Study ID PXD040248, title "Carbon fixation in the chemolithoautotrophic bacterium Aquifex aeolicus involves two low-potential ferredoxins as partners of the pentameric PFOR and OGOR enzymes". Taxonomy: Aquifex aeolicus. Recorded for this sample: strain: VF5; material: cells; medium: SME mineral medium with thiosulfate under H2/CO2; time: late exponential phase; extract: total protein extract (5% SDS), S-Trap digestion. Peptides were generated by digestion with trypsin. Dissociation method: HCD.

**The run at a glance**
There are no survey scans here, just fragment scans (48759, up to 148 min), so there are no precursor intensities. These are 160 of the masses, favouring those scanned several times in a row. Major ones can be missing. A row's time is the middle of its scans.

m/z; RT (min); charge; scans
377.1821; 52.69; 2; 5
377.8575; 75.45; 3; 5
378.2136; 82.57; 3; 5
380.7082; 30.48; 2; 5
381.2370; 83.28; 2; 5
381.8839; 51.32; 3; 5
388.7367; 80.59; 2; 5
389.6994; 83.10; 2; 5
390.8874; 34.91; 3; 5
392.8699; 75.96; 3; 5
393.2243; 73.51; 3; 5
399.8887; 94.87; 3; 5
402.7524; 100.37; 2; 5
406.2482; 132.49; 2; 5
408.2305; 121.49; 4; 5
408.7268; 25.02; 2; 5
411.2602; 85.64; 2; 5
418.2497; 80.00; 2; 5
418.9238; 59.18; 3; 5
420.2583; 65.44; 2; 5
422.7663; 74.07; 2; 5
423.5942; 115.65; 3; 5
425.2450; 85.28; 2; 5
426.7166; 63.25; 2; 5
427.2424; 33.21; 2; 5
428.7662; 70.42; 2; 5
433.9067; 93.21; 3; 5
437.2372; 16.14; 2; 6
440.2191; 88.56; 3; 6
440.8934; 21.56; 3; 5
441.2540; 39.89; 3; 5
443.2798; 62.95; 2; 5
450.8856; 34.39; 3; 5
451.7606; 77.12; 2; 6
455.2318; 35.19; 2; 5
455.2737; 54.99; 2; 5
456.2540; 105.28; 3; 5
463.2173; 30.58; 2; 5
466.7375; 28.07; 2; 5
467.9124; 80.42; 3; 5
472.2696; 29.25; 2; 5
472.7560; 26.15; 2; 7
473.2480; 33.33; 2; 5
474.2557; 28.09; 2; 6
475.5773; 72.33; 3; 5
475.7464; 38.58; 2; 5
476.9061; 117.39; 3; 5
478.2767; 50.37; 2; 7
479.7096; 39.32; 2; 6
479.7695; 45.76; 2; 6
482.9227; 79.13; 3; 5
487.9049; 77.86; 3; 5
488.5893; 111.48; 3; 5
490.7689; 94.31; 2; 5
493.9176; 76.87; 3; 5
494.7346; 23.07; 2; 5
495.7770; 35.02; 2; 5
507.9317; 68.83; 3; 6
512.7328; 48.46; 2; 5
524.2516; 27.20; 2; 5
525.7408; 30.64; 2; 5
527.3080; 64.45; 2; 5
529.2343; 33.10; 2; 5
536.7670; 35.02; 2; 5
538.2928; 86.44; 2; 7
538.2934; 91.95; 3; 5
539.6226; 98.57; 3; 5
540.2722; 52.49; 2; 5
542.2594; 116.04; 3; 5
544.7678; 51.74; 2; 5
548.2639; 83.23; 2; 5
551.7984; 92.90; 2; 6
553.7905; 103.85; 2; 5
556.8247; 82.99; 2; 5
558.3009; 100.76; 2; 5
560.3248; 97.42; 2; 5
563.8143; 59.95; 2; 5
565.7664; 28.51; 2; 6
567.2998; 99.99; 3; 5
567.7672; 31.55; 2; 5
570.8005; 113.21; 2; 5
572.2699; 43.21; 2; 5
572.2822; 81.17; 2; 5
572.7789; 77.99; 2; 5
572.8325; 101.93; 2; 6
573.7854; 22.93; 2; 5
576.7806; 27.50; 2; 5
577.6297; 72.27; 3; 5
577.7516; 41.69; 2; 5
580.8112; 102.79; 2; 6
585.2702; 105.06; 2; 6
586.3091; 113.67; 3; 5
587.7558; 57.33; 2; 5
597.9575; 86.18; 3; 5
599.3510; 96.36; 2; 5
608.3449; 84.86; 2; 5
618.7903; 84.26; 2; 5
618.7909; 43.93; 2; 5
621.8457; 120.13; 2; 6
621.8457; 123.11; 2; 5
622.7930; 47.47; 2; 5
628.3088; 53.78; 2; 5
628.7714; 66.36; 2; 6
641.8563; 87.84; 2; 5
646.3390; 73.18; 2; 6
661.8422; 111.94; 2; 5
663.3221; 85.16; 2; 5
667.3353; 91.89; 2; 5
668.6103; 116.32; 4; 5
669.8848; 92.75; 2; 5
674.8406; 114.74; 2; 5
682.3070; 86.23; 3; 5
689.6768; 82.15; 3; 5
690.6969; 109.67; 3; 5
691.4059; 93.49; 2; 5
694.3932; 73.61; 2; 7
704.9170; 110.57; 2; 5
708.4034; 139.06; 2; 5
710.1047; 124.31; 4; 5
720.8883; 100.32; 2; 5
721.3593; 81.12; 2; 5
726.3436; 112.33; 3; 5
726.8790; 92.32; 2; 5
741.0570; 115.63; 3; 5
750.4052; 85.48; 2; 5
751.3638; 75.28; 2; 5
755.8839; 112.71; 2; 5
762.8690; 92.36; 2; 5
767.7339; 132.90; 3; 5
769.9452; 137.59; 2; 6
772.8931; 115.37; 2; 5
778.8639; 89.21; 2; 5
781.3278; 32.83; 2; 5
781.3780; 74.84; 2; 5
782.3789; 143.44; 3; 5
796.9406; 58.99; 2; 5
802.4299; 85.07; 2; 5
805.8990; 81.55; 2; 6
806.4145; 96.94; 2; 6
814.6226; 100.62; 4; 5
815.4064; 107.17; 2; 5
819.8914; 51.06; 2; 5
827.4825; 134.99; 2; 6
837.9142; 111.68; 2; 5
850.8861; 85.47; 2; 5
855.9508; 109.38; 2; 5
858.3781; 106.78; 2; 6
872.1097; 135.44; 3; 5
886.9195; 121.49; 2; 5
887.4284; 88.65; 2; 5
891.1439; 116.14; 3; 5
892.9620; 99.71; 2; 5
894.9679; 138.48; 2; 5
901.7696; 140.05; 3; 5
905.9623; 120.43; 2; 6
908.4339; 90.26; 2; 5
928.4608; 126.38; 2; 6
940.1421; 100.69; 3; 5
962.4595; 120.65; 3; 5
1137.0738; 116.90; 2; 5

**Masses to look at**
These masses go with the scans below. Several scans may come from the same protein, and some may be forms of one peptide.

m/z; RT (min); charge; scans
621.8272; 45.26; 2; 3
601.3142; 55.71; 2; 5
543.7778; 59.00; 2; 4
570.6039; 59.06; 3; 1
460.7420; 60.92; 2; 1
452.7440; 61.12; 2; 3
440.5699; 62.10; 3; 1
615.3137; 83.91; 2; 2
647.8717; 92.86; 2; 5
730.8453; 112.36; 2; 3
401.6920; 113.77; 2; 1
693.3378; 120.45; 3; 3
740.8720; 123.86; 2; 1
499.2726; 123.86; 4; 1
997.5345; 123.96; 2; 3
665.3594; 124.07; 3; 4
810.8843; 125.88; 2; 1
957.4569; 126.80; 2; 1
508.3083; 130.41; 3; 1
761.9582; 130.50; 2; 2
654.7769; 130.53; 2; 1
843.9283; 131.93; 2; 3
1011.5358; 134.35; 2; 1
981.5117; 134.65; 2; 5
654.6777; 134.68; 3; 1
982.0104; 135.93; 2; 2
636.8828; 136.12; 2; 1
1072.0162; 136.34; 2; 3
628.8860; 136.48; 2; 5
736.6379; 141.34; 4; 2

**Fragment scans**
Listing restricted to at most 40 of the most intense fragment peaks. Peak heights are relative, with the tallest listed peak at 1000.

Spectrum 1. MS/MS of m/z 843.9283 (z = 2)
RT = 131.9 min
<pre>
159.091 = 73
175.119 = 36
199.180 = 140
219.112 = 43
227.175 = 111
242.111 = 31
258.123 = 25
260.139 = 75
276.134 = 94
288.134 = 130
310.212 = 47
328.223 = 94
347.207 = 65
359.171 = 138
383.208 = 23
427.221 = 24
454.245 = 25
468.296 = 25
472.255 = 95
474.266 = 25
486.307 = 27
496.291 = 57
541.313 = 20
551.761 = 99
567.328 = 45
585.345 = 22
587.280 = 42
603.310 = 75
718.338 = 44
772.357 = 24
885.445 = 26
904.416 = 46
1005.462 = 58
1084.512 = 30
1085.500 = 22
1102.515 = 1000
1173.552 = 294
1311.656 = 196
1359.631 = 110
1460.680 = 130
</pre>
Best match: LITWAPTWDEAVER
Confidence: 0.99
From: Pyruvate carboxylase n-terminal domain (pycB, O67483)
Identified fragments:
ion	m/z
imm W	159.091
y1	175.119
a2	199.180
b2	227.175
int. WA	258.123
int. TW-CO	260.139
int. TW	288.134
b3-H2O	310.212
b3	328.223
int. TWA	359.171
int. ITWA	472.255
y4	474.266
b4-H2O	496.291
y9²⁺	551.761
b5-H2O	567.328
b5	585.345
y10²⁺	587.280
y5	603.310
y6	718.338
y7	904.416
y8	1005.462
y9-H2O	1084.512
y9	1102.515
y10	1173.552
y11	1359.631
y12	1460.680

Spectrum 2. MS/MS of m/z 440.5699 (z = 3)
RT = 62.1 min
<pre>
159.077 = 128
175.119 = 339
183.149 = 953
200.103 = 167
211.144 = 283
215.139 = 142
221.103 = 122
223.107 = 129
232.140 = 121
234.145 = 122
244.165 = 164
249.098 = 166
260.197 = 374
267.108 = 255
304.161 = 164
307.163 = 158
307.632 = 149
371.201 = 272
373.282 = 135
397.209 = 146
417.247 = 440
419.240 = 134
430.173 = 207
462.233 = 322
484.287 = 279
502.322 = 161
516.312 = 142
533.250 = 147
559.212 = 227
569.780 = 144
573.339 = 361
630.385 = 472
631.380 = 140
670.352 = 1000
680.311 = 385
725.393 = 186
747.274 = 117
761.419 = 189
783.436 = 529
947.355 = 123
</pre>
Best match: KN(deam)FAPSTGVIER
Confidence: 0.95
From: Pyruvate carboxylase n-terminal domain (pycB, O67483)
Identified fragments:
ion	m/z
y1	175.119
b4-NH3²⁺	223.107
y2	304.161
y3	417.247
b4	462.233
y4	516.312
y5	573.339
y7	761.419

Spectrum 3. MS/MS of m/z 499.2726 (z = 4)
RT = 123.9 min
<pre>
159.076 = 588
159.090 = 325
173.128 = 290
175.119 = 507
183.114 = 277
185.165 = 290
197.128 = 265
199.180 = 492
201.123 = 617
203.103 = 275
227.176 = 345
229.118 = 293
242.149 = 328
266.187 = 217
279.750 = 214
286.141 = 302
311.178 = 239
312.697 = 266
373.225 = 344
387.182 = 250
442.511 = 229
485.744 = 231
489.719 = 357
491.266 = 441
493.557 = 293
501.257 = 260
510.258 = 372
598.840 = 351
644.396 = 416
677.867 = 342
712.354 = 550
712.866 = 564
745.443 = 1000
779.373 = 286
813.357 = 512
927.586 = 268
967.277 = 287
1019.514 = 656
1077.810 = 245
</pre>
Best match: IQVEHPVSEMVTGIDIVK
Confidence: 0.60
From: Pyruvate carboxylase n-terminal domain (pycB, O67483), if the peptide is right
Identified fragments:
ion	m/z
b2	242.149
int. GID	286.141
y7²⁺	373.225
b9-H2O²⁺	501.257
b9²⁺	510.258
y6	644.396
y7	745.443
b9	1019.514

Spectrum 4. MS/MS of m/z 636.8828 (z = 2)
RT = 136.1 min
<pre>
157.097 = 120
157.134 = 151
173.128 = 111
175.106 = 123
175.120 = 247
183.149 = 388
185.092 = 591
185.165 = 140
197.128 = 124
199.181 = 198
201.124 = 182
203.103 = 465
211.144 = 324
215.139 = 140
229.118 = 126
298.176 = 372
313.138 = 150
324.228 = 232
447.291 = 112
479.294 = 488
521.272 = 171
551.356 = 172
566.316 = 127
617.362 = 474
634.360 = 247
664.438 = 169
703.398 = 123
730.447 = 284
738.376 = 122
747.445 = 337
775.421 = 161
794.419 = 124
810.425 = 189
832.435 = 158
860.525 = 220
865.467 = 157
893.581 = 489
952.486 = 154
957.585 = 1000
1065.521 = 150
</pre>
Best match: TTIPLLINIM(ox)K
Confidence: 0.99
From: Pyruvate carboxylase n-terminal domain (pycB, O67483)
Identified fragments:
ion	m/z
a2	175.106
int. IP-CO	183.149
b2-H2O	185.092
int. TI-H2O	197.128
b2	203.103
int. IP	211.144
int. TI	215.139
b3-H2O	298.176
int. IPL	324.228
y8-CH4SO²⁺	447.291
y8²⁺	479.294
y4	521.272
int. PLLIN	551.356
y5	634.360
int. PLLINI	664.438
y6	747.445
y7	860.525
y8-CH4SO	893.581
y8	957.585

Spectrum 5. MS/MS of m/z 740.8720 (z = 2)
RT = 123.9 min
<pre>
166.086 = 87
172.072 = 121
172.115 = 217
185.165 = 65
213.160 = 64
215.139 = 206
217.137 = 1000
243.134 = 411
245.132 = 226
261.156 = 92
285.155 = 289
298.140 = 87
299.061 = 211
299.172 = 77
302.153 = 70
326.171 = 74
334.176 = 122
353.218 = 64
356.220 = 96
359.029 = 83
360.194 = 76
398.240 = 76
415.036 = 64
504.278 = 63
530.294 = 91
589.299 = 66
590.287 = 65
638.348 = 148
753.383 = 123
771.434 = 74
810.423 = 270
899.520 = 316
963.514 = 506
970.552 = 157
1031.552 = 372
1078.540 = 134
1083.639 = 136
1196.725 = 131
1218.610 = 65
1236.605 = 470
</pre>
Best match: MIGTDPLDTYLNK
Confidence: 0.99
From: Pyruvate carboxylase n-terminal domain (pycB, O67483)
Identified fragments:
ion	m/z
a2	217.137
b2	245.132
y2	261.156
b3	302.153
int. DPL	326.171
y10²⁺	590.287
y5	638.348
y6	753.383
y8	963.514
y9	1078.540
y11-H2O	1218.610
y11	1236.605

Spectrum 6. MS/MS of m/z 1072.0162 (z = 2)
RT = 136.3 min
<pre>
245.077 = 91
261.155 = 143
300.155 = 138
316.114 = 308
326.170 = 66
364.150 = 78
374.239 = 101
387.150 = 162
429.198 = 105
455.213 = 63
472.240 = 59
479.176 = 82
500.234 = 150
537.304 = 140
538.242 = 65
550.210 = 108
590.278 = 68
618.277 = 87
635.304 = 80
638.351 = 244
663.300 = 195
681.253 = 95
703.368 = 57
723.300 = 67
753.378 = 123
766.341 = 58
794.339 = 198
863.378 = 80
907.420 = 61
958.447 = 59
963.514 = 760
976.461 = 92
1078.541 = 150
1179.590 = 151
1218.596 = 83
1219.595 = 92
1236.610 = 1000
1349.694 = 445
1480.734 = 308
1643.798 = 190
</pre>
Compared with scan 5, the neutral mass is about 662.29 Da heavier. Recurring here: that scan's y2, y5, y6, y8, y9 and y11. Shifted by that mass: scan 5's b2 to 907.420 (b8 here).
Best match: LADEAYMIGTDPLDTYLNK
Confidence: 0.99
From: Pyruvate carboxylase n-terminal domain (pycB, O67483)
Identified fragments:
ion	m/z
int. DE	245.077
y2	261.155
b3	300.155
int. ADE	316.114
int. DPL	326.170
int. EAY	364.150
y3	374.239
int. ADEA	387.150
b4	429.198
a5	472.240
int. DEAY	479.176
b5	500.234
y4	537.304
int. PLDTY	590.278
a6	635.304
y5	638.351
b6	663.300
int. PLDTYL	703.368
y6	753.378
a7	766.341
b7	794.339
b8	907.420
y8	963.514
y9	1078.541
y10	1179.590
y11-H2O	1218.596
y11-NH3	1219.595
y11	1236.610
y12	1349.694
y13	1480.734
y14	1643.798

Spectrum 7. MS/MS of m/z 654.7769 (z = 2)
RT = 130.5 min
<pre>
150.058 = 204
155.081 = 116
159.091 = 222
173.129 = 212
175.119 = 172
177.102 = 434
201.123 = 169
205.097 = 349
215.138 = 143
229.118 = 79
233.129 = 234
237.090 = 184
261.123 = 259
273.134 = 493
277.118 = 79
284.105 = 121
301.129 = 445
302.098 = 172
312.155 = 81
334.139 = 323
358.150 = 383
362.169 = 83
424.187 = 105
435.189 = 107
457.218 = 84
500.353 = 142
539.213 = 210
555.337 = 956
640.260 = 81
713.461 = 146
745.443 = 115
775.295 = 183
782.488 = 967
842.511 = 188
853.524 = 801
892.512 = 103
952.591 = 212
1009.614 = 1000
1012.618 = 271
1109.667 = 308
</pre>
Best match: GFEVTPYYDSM
Confidence: 0.80
From: Pyruvate carboxylase n-terminal domain (pycB, O67483), if the peptide is right
Identified fragments:
ion	m/z
y1	150.058
a2	177.102
b2	205.097
y2	237.090
b3	334.139
y6	775.295

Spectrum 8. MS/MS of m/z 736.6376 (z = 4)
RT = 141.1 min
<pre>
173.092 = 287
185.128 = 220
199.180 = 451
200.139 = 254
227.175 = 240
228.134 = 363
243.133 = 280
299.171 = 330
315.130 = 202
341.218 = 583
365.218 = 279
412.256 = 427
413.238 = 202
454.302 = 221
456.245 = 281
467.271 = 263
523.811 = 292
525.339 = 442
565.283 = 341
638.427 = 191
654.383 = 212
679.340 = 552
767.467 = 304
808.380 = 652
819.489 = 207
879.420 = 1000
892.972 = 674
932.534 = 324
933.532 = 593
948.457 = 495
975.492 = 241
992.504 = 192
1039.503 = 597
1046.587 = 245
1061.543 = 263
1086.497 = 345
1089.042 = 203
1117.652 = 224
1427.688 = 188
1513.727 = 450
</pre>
Best match: IINLALEVGADAIHPGYGFLAENAEFAK
Confidence: 0.99
From: Pyruvate carboxylase n-terminal domain (pycB, O67483)
Identified fragments:
ion	m/z
int. LA	185.128
a2	199.180
y2-H2O	200.139
b2	227.175
int. IN	228.134
int. LE	243.133
int. NLA	299.171
int. AEN	315.130
b3	341.218
y3	365.218
int. INLA	412.256
int. ALEV	413.238
b4	454.302
b5	525.339
b6	638.427
y6	679.340
b7	767.467
y7	808.380
y8	879.420
y9	992.504
y20²⁺	1039.503
y21²⁺	1089.042
y14	1513.727

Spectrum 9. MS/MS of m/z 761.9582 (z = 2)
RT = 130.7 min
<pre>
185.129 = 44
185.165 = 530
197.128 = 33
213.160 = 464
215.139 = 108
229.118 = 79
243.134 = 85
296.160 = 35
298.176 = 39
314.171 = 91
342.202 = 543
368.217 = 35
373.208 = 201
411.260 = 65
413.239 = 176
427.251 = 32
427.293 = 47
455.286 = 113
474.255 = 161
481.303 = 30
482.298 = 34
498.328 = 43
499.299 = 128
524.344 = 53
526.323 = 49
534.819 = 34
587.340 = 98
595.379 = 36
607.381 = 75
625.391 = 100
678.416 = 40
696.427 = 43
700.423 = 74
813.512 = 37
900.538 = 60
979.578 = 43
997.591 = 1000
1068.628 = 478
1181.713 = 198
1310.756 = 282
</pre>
Best match: LVEIAPSLILTPEK
Confidence: 0.99
From: Pyruvate carboxylase n-terminal domain (pycB, O67483)
Identified fragments:
ion	m/z
int. IA	185.129
a2	185.165
int. LT-H2O	197.128
b2	213.160
int. LT	215.139
int. VE	229.118
int. EI	243.134
int. EIA-H2O	296.160
int. PSL	298.176
int. EIA	314.171
b3	342.202
y3	373.208
int. PSLI	411.260
int. VEIA	413.239
a4	427.293
b4	455.286
y4	474.255
a5	498.328
y9²⁺	499.299
int. PSLIL	524.344
b5	526.323
y10²⁺	534.819
y5	587.340
int. PSLILT	625.391
y6	700.423
y7	813.512
y8	900.538
y9-H2O	979.578
y9	997.591
y10	1068.628
y11	1181.713
y12	1310.756

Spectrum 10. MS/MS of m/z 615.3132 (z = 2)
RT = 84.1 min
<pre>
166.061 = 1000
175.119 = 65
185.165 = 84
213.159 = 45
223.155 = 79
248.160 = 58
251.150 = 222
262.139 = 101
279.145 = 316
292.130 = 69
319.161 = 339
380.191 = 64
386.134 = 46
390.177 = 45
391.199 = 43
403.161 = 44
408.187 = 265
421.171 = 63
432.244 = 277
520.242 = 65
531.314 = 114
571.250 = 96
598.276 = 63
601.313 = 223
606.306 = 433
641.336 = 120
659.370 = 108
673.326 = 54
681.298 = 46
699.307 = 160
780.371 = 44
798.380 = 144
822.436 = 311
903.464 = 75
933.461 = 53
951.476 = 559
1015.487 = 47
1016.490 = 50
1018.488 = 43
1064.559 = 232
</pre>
Best match: (fo)-HIEYQVLGDK
Confidence: 0.85
From: Pyruvate carboxylase n-terminal domain (pycB, O67483)
Identified fragments:
ion	m/z
b1	166.061
int. VL-CO	185.165
int. VL	213.159
a2	251.150
y2	262.139
b2	279.145
int. YQ	292.130
y3	319.161
a3	380.191
b3-H2O	390.177
int. YQV	391.199
int. EYQ-H2O	403.161
b3	408.187
int. EYQ	421.171
y4	432.244
int. EYQV	520.242
y5	531.314
b4	571.250
precursor-H2O²⁺	606.306
y6	659.370
b5-H2O	681.298
b5	699.307
b6-H2O	780.371
b6	798.380
y7	822.436
y8-H2O	933.461
y8	951.476
y9	1064.559

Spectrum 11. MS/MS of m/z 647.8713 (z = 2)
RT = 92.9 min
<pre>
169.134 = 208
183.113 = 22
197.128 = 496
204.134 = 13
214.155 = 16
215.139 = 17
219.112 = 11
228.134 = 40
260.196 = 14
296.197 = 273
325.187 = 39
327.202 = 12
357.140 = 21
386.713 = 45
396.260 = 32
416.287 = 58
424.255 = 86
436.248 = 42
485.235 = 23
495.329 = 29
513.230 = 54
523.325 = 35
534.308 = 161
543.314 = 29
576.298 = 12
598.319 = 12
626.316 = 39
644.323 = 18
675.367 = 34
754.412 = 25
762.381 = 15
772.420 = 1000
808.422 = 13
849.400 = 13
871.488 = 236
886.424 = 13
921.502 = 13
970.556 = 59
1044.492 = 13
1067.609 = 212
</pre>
Best match: AGVPVVPGSDGVLK
Confidence: 0.99
From: Pyruvate carboxylase n-terminal domain (pycB, O67483)
Identified fragments:
ion	m/z
int. VP-CO	169.134
int. VP	197.128
b3	228.134
y2	260.196
int. VPV	296.197
b4	325.187
int. PGSD	357.140
y8²⁺	386.713
a5	396.260
y4	416.287
b5	424.255
y9²⁺	436.248
a6	495.329
int. PGSDGV	513.230
b6	523.325
y11²⁺	534.308
y7	675.367
y8-H2O	754.412
y8	772.420
y9	871.488
y10	970.556
y11	1067.609

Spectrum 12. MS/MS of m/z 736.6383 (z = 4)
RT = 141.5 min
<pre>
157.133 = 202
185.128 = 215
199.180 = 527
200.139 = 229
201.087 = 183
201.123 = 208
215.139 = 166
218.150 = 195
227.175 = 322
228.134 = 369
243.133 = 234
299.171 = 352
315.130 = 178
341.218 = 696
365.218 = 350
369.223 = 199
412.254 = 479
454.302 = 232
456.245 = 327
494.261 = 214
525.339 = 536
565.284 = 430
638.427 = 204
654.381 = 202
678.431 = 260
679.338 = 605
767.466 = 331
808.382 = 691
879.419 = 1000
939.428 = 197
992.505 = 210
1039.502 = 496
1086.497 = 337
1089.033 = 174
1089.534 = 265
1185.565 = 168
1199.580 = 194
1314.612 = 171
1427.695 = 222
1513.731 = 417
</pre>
Same precursor as scan 8 and at about the same time. The peaks in common include that scan's y3, y6, y7, y8, y9, y14, y20²⁺ and y21²⁺.
Best match: IINLALEVGADAIHPGYGFLAENAEFAK
Confidence: 0.99
From: Pyruvate carboxylase n-terminal domain (pycB, O67483)
Identified fragments:
ion	m/z
int. LA-CO	157.133
int. LA	185.128
a2	199.180
y2-H2O	200.139
int. AE	201.087
y2-NH3	201.123
int. LE-CO	215.139
y2	218.150
b2	227.175
int. IN	228.134
int. LE	243.133
int. NLA	299.171
int. AEN	315.130
b3	341.218
y3	365.218
int. INLA	412.254
b4	454.302
y4	494.261
b5	525.339
b6	638.427
y6	679.338
b7	767.466
y7	808.382
y8	879.419
y9	992.505
y20²⁺	1039.502
y21²⁺	1089.033
y21²⁺+i	1089.534
y14	1513.731

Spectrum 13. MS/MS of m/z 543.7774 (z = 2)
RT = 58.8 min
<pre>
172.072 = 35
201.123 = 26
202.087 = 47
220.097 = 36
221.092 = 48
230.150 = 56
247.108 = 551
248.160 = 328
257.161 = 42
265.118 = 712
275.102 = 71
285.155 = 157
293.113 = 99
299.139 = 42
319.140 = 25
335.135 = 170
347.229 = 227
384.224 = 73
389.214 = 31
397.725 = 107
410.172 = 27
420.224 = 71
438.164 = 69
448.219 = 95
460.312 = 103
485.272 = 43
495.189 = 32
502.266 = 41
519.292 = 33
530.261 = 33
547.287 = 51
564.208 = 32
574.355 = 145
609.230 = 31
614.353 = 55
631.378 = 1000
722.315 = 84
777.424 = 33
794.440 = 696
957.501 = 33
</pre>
Best match: EYYGNIVTK
Confidence: 0.99
From: Pyruvate carboxylase n-terminal domain (pycB, O67483)
Identified fragments:
ion	m/z
int. GN	172.072
int. VT	201.123
int. YG	221.092
y2-H2O	230.150
y2	248.160
a2	265.118
b2-H2O	275.102
int. GNI	285.155
b2	293.113
int. YGN	335.135
y3	347.229
int. GNIV	384.224
y7-NH3²⁺	389.214
y7²⁺	397.725
b3-H2O	438.164
int. YGNI	448.219
y4	460.312
b4-H2O	495.189
y5	574.355
b5-H2O	609.230
y6-NH3	614.353
y6	631.378
b6-H2O	722.315
y7	794.440
y8	957.501

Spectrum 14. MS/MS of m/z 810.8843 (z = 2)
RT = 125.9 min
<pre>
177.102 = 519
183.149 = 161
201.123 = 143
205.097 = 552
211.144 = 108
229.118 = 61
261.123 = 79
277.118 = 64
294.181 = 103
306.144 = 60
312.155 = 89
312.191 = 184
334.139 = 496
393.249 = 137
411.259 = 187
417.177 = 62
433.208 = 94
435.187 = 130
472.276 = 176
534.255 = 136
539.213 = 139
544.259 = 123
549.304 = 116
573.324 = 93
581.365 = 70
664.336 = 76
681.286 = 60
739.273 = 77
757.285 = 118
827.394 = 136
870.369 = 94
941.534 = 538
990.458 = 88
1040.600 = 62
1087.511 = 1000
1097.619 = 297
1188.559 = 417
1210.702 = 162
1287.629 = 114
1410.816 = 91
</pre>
Best match: GFEVTPYYDSMIAK
Confidence: 0.99
From: Pyruvate carboxylase n-terminal domain (pycB, O67483)
Identified fragments:
ion	m/z
a2	177.102
y2-NH3	201.123
b2	205.097
int. EV	229.118
int. PY	261.123
int. FE	277.118
a3	306.144
b3	334.139
b4	433.208
b5	534.255
int. PYYD	539.213
y9²⁺	544.259
y5	549.304
y6	664.336
int. PYYDSM	757.285
y7	827.394
y8	990.458
y9	1087.511
y10	1188.559
y11	1287.629

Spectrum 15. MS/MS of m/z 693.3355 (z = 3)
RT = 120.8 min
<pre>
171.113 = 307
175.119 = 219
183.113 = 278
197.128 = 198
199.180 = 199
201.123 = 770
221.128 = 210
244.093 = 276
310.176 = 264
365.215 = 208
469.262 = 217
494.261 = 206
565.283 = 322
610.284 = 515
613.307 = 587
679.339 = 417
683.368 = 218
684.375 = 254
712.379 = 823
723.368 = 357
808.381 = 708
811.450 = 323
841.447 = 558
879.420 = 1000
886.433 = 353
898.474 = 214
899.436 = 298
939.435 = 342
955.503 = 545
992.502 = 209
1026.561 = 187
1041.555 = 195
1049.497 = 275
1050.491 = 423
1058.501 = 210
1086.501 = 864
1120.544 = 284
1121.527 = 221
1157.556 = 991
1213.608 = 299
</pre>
Relative to scan 8, the neutral mass is about 865.54 Da lighter. The peaks in common include scan 8's y3, y6, y7, y8 and y9.
Best match: GADAIHPGYGFLAENAEFAK
Confidence: 0.90
From: Pyruvate carboxylase n-terminal domain (pycB, O67483)
Identified fragments:
ion	m/z
y3²⁺	183.113
y2-NH3	201.123
b3	244.093
y3	365.215
y4	494.261
y6	679.339
y7	808.381
y8	879.420
b10	939.435
y9	992.502
a11	1058.501
b11	1086.501

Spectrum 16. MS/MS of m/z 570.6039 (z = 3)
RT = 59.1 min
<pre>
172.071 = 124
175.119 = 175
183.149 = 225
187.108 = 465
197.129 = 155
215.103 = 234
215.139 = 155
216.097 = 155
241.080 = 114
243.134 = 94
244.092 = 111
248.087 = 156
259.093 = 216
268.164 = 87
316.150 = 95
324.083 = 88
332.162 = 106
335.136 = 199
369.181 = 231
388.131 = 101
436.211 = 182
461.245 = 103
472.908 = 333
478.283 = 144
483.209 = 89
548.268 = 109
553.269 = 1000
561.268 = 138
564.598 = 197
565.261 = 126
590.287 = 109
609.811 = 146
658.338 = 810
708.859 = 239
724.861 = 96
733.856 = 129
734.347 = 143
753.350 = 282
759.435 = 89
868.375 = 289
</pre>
Best match: NEEELVKN(deam)YEQASR
Confidence: 0.99
From: Pyruvate carboxylase n-terminal domain (pycB, O67483)
Identified fragments:
ion	m/z
y1	175.119
a2	216.097
b2	244.092
int. EEE	388.131
y4	461.245
y9²⁺	548.268
precursor-H2O³⁺	564.598
y5	590.287
y12²⁺	733.856
y6	753.350
y7	868.375

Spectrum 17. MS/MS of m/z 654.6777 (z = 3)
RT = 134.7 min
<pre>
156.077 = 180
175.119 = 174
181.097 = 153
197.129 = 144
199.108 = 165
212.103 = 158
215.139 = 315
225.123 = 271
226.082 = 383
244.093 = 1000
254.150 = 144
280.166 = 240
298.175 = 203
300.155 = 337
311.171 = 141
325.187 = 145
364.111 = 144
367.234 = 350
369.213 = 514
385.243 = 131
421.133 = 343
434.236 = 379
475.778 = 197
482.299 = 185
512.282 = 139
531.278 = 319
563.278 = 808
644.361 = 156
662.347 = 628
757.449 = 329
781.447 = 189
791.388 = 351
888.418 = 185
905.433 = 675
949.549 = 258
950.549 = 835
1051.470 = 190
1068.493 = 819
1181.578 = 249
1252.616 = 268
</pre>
Best match: ELGIPTVAIYNEVESTAR
Confidence: 0.99
From: Pyruvate carboxylase n-terminal domain (pycB, O67483)
Identified fragments:
ion	m/z
y1	175.119
int. PT-H2O	181.097
int. PT	199.108
a2	215.139
b2-H2O	225.123
int. NE-H2O	226.082
int. NE	244.093
int. PTV-H2O	280.166
int. PTV	298.175
b3	300.155
int. GIPT	369.213
int. TVAI	385.243
y4	434.236
int. PTVAI	482.299
y5	563.278
y6	662.347
b8	781.447
y7	791.388
y8	905.433
y9-NH3	1051.470
y9	1068.493
y10	1181.578
y11	1252.616

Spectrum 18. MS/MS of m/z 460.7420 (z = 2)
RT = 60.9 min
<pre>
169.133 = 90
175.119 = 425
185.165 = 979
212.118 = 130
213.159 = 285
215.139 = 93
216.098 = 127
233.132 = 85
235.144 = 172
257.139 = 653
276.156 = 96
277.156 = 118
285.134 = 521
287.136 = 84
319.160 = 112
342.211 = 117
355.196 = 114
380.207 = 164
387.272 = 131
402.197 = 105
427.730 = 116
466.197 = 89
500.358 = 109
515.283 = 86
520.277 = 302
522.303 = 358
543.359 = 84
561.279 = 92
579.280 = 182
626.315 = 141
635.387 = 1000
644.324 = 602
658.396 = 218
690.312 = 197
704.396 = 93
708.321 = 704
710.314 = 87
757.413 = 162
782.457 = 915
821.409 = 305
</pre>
Best match: VIELM(ox)GDK
Confidence: 0.99
From: Pyruvate carboxylase n-terminal domain (pycB, O67483)
Identified fragments:
ion	m/z
a2	185.165
b2	213.159
y3	319.160
y7-H2O²⁺	402.197
y4	466.197
y5-CH4SO	515.283
y5	579.280
y6-CH4SO	644.324
y6-H2O	690.312
y6	708.321
y7-CH4SO	757.413
y7	821.409
Apparently also in the isolation window: HFIYLAR, 2+, precursor 460.26. Ions: y1 175.119, b2 285.134, y4 522.303, b4 561.279, y5 635.387, y6 782.457

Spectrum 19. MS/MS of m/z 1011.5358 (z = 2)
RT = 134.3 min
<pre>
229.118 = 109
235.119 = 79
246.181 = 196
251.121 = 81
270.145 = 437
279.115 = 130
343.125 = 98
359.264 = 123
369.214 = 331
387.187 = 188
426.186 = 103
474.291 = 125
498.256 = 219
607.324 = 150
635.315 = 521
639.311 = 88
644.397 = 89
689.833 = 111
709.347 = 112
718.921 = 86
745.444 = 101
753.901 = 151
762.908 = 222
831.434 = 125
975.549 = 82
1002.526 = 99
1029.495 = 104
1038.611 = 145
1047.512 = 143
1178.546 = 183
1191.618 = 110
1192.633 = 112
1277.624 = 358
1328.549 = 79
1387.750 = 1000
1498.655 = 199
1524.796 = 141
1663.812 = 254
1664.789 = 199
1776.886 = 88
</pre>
Best match: (fo)-IQVEHPVSEMVTGIDIVK
Confidence: 0.85
From: Pyruvate carboxylase n-terminal domain (pycB, O67483)
Identified fragments:
ion	m/z
int. VE	229.118
int. HP	235.119
y2	246.181
b2	270.145
y3	359.264
b3	369.214
int. TGID	387.187
y4	474.291
b4	498.256
a5	607.324
b5	635.315
b11²⁺	639.311
y6	644.397
b12²⁺	689.833
b13-H2O²⁺	709.347
y7	745.444
y14-H2O²⁺	753.901
y14²⁺	762.908
b7	831.434
y9	975.549
precursor-H2O²⁺	1002.526
b9-H2O	1029.495
b9	1047.512
b10	1178.546
y11	1191.618
b11	1277.624
y13	1387.750
y14	1524.796
b15	1663.812
b16	1776.886

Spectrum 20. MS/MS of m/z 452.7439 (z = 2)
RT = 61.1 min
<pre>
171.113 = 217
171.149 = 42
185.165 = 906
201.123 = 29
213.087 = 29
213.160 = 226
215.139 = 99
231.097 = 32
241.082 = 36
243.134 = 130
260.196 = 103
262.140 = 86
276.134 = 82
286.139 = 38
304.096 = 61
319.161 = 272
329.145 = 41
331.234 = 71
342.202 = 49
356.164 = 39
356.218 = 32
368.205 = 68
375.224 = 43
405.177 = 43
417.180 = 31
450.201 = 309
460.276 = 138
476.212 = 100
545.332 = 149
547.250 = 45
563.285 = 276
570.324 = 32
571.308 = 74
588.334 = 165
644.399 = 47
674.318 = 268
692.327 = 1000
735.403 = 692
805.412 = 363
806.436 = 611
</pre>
Against scan 18, this peptide measures about 16.00 Da lighter. The peaks in common include that scan's b2 and y3. Moved by the same mass: that scan's y4 to 450.201, y5 to 563.285, y6 to 692.327, y7 to 805.412.
Best match: VIELMGDK
Confidence: 0.99
From: Pyruvate carboxylase n-terminal domain (pycB, O67483)
Identified fragments:
ion	m/z
a2	185.165
b2	213.160
int. IE-CO	215.139
int. IE	243.134
y2	262.140
int. MGD	304.096
y3	319.161
b3	342.202
int. IEL	356.218
int. LMGD	417.180
y4	450.201
y5	563.285
y6-H2O	674.318
y6	692.327
y7	805.412
Apparently also in the isolation window: VAFQEALK, 2+, precursor 453.26. Ions: b2 171.113, y2 260.196, y3 331.234, y4 460.276, y5 588.334, y6 735.403, y7 806.436

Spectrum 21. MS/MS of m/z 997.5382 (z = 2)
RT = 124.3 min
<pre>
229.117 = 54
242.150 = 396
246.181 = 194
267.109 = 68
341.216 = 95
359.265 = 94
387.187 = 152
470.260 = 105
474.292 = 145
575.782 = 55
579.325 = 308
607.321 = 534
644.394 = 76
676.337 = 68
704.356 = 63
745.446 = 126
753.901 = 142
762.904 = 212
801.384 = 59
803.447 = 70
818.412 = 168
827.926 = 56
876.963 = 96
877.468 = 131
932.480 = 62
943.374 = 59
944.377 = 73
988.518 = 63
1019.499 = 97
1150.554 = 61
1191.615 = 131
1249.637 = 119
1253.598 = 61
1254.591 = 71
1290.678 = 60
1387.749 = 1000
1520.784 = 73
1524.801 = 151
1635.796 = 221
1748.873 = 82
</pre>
Compared with scan 19, this peptide measures about 28.00 Da lighter. Shared peaks include scan 19's y3, y4, y6, y7, y11, y13, y14 and y14²⁺. Shifted by that mass: scan 19's b2 to 242.150, b3 to 341.216, b4 to 470.260, b5 to 607.321, b7 to 803.447.
Best match: IQVEHPVSEMVTGIDIVK
Confidence: 0.99
From: Pyruvate carboxylase n-terminal domain (pycB, O67483)
Identified fragments:
ion	m/z
int. VE	229.117
b2	242.150
y2	246.181
int. EH	267.109
b3	341.216
y3	359.265
int. TGID	387.187
b4	470.260
y4	474.292
b10²⁺	575.782
a5	579.325
b5	607.321
y6	644.394
b13²⁺	704.356
y7	745.446
y14-H2O²⁺	753.901
y14²⁺	762.904
b7	803.447
b15²⁺	818.412
y16²⁺	876.963
y16²⁺+i	877.468
y17-NH3²⁺	932.480
precursor-H2O²⁺	988.518
b9	1019.499
b10	1150.554
y11	1191.615
b11	1249.637
y12	1290.678
y13	1387.749
b14	1520.784
y14	1524.801
b15	1635.796
b16	1748.873

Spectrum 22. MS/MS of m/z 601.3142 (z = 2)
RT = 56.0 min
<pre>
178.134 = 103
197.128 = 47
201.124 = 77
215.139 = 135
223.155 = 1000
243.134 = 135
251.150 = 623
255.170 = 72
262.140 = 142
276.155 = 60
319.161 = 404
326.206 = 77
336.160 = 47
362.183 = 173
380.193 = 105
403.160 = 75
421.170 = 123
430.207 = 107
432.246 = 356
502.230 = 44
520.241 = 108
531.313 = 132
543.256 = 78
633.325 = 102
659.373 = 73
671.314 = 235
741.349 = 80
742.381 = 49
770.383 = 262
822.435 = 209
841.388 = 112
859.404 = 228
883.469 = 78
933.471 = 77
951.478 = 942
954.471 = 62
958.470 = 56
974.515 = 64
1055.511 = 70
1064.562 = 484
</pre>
Relative to scan 10, the neutral mass is about 28.00 Da lighter. Shared peaks include that scan's y2, y3, y4, y5, y6, y7, y8 and y9. Shifted by that mass: scan 10's b2 to 251.150, b3 to 380.193, b4 to 543.256, b5 to 671.314, b6 to 770.383.
Best match: HIEYQVLGDK
Confidence: 0.99
From: Pyruvate carboxylase n-terminal domain (pycB, O67483)
Identified fragments:
ion	m/z
int. IE-CO	215.139
a2	223.155
int. IE	243.134
b2	251.150
y2	262.140
y3	319.161
b5²⁺	336.160
b3-H2O	362.183
b3	380.193
int. EYQ-H2O	403.160
int. EYQ	421.170
y4	432.246
int. EYQV	520.241
y5	531.313
b4	543.256
y6	659.373
b5	671.314
b6	770.383
y7	822.435
b7	883.469
y8-H2O	933.471
y8	951.478
b9	1055.511
y9	1064.562

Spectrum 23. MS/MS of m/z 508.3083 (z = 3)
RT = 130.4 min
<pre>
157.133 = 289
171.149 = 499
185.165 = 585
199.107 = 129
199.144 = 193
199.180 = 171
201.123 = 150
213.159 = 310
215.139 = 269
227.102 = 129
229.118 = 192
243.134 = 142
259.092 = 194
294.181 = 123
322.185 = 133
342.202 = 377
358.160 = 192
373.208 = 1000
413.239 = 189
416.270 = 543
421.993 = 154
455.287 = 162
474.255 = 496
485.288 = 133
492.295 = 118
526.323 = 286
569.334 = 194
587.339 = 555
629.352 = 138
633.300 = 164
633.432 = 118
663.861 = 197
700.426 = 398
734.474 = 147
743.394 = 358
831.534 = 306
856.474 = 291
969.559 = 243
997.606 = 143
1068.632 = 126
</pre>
Same neutral mass as scan 9, at another charge and at about the same time. Recurring here: that scan's b3, b4, b5, y3, y4, y5, y6 and y10.
Best match: LVEIAPSLILTPEK
Confidence: 0.99
From: Pyruvate carboxylase n-terminal domain (pycB, O67483)
Identified fragments:
ion	m/z
a2	185.165
int. TP	199.107
int. SL	201.123
b2	213.159
int. LT	215.139
int. PE	227.102
y4-NH3²⁺	229.118
int. EI	243.134
b3	342.202
y3	373.208
int. VEIA	413.239
b4	455.287
y4	474.255
b5	526.323
y5-H2O	569.334
y5	587.339
y6	700.426
y10	1068.632

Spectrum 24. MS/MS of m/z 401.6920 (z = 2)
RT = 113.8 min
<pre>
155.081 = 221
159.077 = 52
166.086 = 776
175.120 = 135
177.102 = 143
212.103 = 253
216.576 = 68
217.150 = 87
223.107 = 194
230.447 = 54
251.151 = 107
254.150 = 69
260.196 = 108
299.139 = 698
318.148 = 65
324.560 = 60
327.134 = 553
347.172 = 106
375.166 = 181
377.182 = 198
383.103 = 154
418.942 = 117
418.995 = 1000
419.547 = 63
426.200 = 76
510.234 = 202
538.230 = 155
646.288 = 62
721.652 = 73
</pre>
Best match: YYVPGGF
Confidence: 0.90
From: Pyruvate carboxylase n-terminal domain (pycB, O67483)
Identified fragments:
ion	m/z
int. PG	155.081
y1	166.086
int. PGG	212.103
y2	223.107
int. VPG	254.150
a2	299.139
b2	327.134
y4	377.182
b3	426.200

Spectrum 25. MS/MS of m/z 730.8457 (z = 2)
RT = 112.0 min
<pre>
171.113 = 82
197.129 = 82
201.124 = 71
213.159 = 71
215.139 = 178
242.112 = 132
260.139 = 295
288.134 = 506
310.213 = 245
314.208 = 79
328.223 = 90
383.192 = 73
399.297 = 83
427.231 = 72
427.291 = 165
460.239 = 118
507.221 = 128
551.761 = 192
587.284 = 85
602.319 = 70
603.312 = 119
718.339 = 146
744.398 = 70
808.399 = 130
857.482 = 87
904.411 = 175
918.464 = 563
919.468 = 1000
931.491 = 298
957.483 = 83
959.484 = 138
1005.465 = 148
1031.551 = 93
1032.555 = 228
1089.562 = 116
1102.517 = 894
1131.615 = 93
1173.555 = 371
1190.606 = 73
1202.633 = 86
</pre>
Relative to scan 1, the neutral mass is about 226.17 Da lighter. The peaks in common include scan 1's y5, y6, y7, y8, y9, y9²⁺, y10 and y10²⁺.
Best match: TWAPTWDEAVER
Confidence: 0.99
From: Pyruvate carboxylase n-terminal domain (pycB, O67483)
Identified fragments:
ion	m/z
a2	260.139
b2	288.134
y9²⁺	551.761
y10²⁺	587.284
y5	603.312
y6	718.339
y7	904.411
y8	1005.465
y9	1102.517
y10	1173.555

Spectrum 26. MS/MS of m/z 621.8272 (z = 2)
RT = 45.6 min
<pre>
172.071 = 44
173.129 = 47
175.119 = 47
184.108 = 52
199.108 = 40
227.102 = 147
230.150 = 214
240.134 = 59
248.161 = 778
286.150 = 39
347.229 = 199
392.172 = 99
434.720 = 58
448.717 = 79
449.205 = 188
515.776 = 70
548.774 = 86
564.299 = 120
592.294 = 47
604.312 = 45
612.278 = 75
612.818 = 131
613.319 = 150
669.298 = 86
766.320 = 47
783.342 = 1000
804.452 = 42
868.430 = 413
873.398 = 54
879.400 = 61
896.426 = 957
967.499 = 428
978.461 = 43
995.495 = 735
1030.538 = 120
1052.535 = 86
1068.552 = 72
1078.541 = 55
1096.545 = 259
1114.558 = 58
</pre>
Best match: REYYGNIVTK
Confidence: 0.99
From: Pyruvate carboxylase n-terminal domain (pycB, O67483)
Identified fragments:
ion	m/z
int. GN	172.071
y2-H2O	230.150
y2	248.161
b2	286.150
y3	347.229
b6²⁺	392.172
b7²⁺	448.717
b9²⁺	548.774
b4	612.278
precursor-H2O²⁺	612.818
precursor-NH3²⁺	613.319
b5	669.298
b6-NH3	766.320
b6	783.342
a7	868.430
b7-NH3	879.400
b7	896.426
a8	967.499
b8-NH3	978.461
b8	995.495
a9	1068.552
b9-H2O	1078.541
b9	1096.545

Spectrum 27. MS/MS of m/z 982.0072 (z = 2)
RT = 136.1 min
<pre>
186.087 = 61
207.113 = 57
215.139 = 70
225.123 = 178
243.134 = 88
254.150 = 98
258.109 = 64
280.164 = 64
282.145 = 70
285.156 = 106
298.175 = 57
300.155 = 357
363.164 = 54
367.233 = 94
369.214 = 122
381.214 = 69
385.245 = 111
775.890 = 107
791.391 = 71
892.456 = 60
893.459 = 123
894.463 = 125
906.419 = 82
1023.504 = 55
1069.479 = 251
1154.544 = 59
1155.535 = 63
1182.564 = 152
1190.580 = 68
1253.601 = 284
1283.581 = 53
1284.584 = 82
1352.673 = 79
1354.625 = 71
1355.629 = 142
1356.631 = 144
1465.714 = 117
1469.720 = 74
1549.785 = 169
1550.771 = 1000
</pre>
Relative to scan 17, the neutral mass is about 0.99 Da heavier. The peaks in common include scan 17's b3 and y7. Shifted by that mass: scan 17's y8 to 906.419, y9 to 1069.479, y10 to 1182.564, y11 to 1253.601.
Best match: ELGIPTVAIYN(deam)EVESTAR
Confidence: 0.95
From: Pyruvate carboxylase n-terminal domain (pycB, O67483)
Identified fragments:
ion	m/z
a2	215.139
b2-H2O	225.123
b2	243.134
int. PTV-H2O	280.164
b3-H2O	282.145
int. PTV	298.175
b3	300.155
int. GIPT	369.214
int. TVAI	385.245
y14²⁺	775.890
y7	791.391
y8	906.419
y9	1069.479
y10	1182.564
y11	1253.601
y12	1352.673
y14	1550.771

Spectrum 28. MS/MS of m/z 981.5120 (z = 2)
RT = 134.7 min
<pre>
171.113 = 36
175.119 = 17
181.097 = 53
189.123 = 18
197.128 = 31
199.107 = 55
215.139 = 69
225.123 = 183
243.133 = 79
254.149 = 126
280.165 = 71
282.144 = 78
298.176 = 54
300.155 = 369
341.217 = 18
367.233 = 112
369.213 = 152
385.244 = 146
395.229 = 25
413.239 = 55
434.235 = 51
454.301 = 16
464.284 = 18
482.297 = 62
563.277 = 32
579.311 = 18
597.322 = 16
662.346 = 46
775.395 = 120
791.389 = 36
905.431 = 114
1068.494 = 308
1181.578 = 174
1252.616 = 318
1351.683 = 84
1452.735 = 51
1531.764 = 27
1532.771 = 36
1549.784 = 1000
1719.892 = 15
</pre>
Same neutral mass as scan 17, at another charge and at about the same time. The peaks in common include that scan's y4, y5, y6, y7, y8, y9, y10 and y11.
Best match: ELGIPTVAIYNEVESTAR
Confidence: 0.99
From: Pyruvate carboxylase n-terminal domain (pycB, O67483)
Identified fragments:
ion	m/z
int. LG	171.113
y1	175.119
int. PT-H2O	181.097
int. PT	199.107
a2	215.139
b2-H2O	225.123
b2	243.133
int. PTV-H2O	280.165
b3-H2O	282.144
int. PTV	298.176
b3	300.155
int. GIPT	369.213
a4	385.244
b4-H2O	395.229
b4	413.239
y4	434.235
int. PTVAI	482.297
y5	563.277
y6	662.346
y14²⁺	775.395
y7	791.389
y8	905.431
y9	1068.494
y10	1181.578
y11	1252.616
y12	1351.683
y13	1452.735
y14-H2O	1531.764
y14-H2O+i	1532.771
y14	1549.784
y16	1719.892

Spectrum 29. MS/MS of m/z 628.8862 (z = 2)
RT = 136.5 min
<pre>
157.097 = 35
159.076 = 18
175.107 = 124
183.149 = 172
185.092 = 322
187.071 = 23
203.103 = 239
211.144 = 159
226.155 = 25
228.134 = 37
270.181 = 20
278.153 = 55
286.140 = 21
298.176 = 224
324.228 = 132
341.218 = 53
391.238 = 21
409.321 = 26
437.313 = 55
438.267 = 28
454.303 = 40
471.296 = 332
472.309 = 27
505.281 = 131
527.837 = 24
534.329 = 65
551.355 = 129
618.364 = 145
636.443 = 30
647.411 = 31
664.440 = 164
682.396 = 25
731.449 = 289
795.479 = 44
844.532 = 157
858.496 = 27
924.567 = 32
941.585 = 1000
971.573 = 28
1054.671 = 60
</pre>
Compared with scan 4, the neutral mass is about 15.99 Da lighter. Shared peaks include that scan's b2. Moved by the same mass: that scan's y4 to 505.281, y5 to 618.364, y6 to 731.449, y7 to 844.532, y8 to 941.585.
Best match: TTIPLLINIMK
Confidence: 0.99
From: Pyruvate carboxylase n-terminal domain (pycB, O67483)
Identified fragments:
ion	m/z
a2	175.107
int. IP-CO	183.149
b2-H2O	185.092
b2	203.103
int. IP	211.144
int. IN	228.134
y2	278.153
b3-H2O	298.176
int. IPL	324.228
int. LIN	341.218
y3	391.238
int. IPLL	437.313
int. LLIN	454.303
y8²⁺	471.296
y4	505.281
y9²⁺	527.837
int. PLLIN	551.355
y5	618.364
int. PLLINI	664.440
y6	731.449
y7	844.532
y8-NH3	924.567
y8	941.585
y9	1054.671

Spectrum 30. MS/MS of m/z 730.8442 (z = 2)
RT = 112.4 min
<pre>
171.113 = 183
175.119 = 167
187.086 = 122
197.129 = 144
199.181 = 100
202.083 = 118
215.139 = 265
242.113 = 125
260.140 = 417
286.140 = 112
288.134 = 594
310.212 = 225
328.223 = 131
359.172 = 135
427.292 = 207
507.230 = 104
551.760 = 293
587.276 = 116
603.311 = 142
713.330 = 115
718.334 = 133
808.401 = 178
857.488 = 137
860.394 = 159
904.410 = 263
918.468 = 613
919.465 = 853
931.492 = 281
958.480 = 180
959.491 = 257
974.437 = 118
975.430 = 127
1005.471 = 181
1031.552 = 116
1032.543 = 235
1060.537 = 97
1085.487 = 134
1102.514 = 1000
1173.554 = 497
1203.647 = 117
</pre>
Same precursor as scan 25 and at about the same time. The peaks in common include scan 25's y5, y6, y7, y8, y9, y9²⁺, y10 and y10²⁺.
Best match: TWAPTWDEAVER
Confidence: 0.99
From: Pyruvate carboxylase n-terminal domain (pycB, O67483)
Identified fragments:
ion	m/z
int. AV	171.113
y1	175.119
a2	260.140
b2	288.134
b3	359.172
y9²⁺	551.760
y10²⁺	587.276
y5	603.311
y6	718.334
y7	904.410
y8	1005.471
y9-NH3	1085.487
y9	1102.514
y10	1173.554

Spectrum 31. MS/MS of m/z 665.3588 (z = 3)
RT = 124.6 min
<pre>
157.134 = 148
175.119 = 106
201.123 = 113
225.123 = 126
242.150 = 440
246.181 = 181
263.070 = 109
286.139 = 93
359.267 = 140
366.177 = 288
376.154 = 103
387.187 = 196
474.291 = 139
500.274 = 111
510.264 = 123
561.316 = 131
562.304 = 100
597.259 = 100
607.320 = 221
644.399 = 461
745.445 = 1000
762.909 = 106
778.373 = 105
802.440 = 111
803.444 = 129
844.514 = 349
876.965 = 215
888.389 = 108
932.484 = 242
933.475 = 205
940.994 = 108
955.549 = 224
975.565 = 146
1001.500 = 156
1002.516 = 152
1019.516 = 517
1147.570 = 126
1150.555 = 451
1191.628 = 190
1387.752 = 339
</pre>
Same neutral mass as scan 21, at another charge and at about the same time. Shared peaks include scan 21's y3, y4, y6, y7, y11, y13, y14²⁺ and y16²⁺.
Best match: IQVEHPVSEMVTGIDIVK
Confidence: 0.99
From: Pyruvate carboxylase n-terminal domain (pycB, O67483)
Identified fragments:
ion	m/z
int. VT	201.123
b2-NH3	225.123
b2	242.150
y2	246.181
int. GID	286.139
y3	359.267
int. VEH	366.177
int. TGID	387.187
y4	474.291
b9²⁺	510.264
b5	607.320
y6	644.399
y7	745.445
y14²⁺	762.909
b7	803.444
y8	844.514
y16²⁺	876.965
y17-NH3²⁺	932.484
y17²⁺	940.994
b9-H2O	1001.500
b9	1019.516
b10	1150.555
y11	1191.628
y13	1387.752

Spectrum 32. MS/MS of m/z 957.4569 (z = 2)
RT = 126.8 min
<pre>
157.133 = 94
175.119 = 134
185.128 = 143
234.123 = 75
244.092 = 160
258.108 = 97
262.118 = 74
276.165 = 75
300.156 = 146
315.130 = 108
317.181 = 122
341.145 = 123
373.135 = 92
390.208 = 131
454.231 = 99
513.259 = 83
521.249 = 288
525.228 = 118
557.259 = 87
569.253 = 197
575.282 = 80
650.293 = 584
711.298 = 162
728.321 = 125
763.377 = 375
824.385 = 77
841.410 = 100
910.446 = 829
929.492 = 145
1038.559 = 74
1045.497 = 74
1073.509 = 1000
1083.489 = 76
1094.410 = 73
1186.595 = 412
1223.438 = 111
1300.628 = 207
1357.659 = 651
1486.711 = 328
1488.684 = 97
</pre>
Best match: IADQEGNLYFIEMNTR
Confidence: 0.99
From: Pyruvate carboxylase n-terminal domain (pycB, O67483)
Identified fragments:
ion	m/z
a2	157.133
y1	175.119
b2	185.128
int. DQ	244.092
int. QE	258.108
y2	276.165
b3	300.156
int. ADQ	315.130
int. DQE	373.135
y3	390.208
y4	521.249
b5	557.259
y5	650.293
b7-NH3	711.298
b7	728.321
y6	763.377
b8-NH3	824.385
b8	841.410
y7	910.446
y8	1073.509
y9	1186.595
y10	1300.628
y11	1357.659
y12	1486.711

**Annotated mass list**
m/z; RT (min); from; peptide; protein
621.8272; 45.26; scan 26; REYYGNIVTK; pycB
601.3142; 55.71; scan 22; HIEYQVLGDK; pycB
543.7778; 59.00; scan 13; EYYGNIVTK; pycB
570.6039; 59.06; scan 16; NEEELVKN(deam)YEQASR; pycB
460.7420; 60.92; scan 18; VIELM(ox)GDK; pycB
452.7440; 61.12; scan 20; VIELMGDK; pycB
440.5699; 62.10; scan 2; KN(deam)FAPSTGVIER; pycB
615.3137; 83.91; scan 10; (fo)-HIEYQVLGDK; pycB
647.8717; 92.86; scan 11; AGVPVVPGSDGVLK; pycB
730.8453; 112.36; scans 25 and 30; TWAPTWDEAVER; pycB
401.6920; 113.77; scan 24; YYVPGGF; pycB
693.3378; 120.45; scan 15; GADAIHPGYGFLAENAEFAK; pycB
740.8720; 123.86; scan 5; MIGTDPLDTYLNK; pycB
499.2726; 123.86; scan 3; IQVEHPVSEMVTGIDIVK (uncertain); pycB, if the peptide is right
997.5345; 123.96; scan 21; IQVEHPVSEMVTGIDIVK; pycB
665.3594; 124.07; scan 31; IQVEHPVSEMVTGIDIVK; pycB
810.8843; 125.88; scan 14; GFEVTPYYDSMIAK; pycB
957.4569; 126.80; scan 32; IADQEGNLYFIEMNTR; pycB
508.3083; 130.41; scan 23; LVEIAPSLILTPEK; pycB
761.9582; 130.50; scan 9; LVEIAPSLILTPEK; pycB
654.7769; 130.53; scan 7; GFEVTPYYDSM (uncertain); pycB, if the peptide is right
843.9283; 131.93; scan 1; LITWAPTWDEAVER; pycB
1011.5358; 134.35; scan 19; (fo)-IQVEHPVSEMVTGIDIVK; pycB
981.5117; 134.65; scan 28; ELGIPTVAIYNEVESTAR; pycB
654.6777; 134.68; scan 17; ELGIPTVAIYNEVESTAR; pycB
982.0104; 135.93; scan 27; ELGIPTVAIYN(deam)EVESTAR; pycB
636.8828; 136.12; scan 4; TTIPLLINIM(ox)K; pycB
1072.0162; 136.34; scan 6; LADEAYMIGTDPLDTYLNK; pycB
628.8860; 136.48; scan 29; TTIPLLINIMK; pycB
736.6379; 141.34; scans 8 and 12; IINLALEVGADAIHPGYGFLAENAEFAK; pycB

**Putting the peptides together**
- Scans 1, 2, 4, 5, 6, 8, 9, 10, 11, 12, 13, 14, 15, 16, 17, 18, 19, 20, 21, 22, 23, 24, 25, 26, 27, 28, 29, 30, 31 and 32: 20 peptides of Pyruvate carboxylase n-terminal domain (pycB, O67483). These scans cover residues 23-40, 44-62, 65-92, 108-115, 125-138, 172-185, 207-216, 237-260, 276-309, 345-363, 374-401 and 416-426 of its 472 residues. Scans 3 and 7 may belong here too.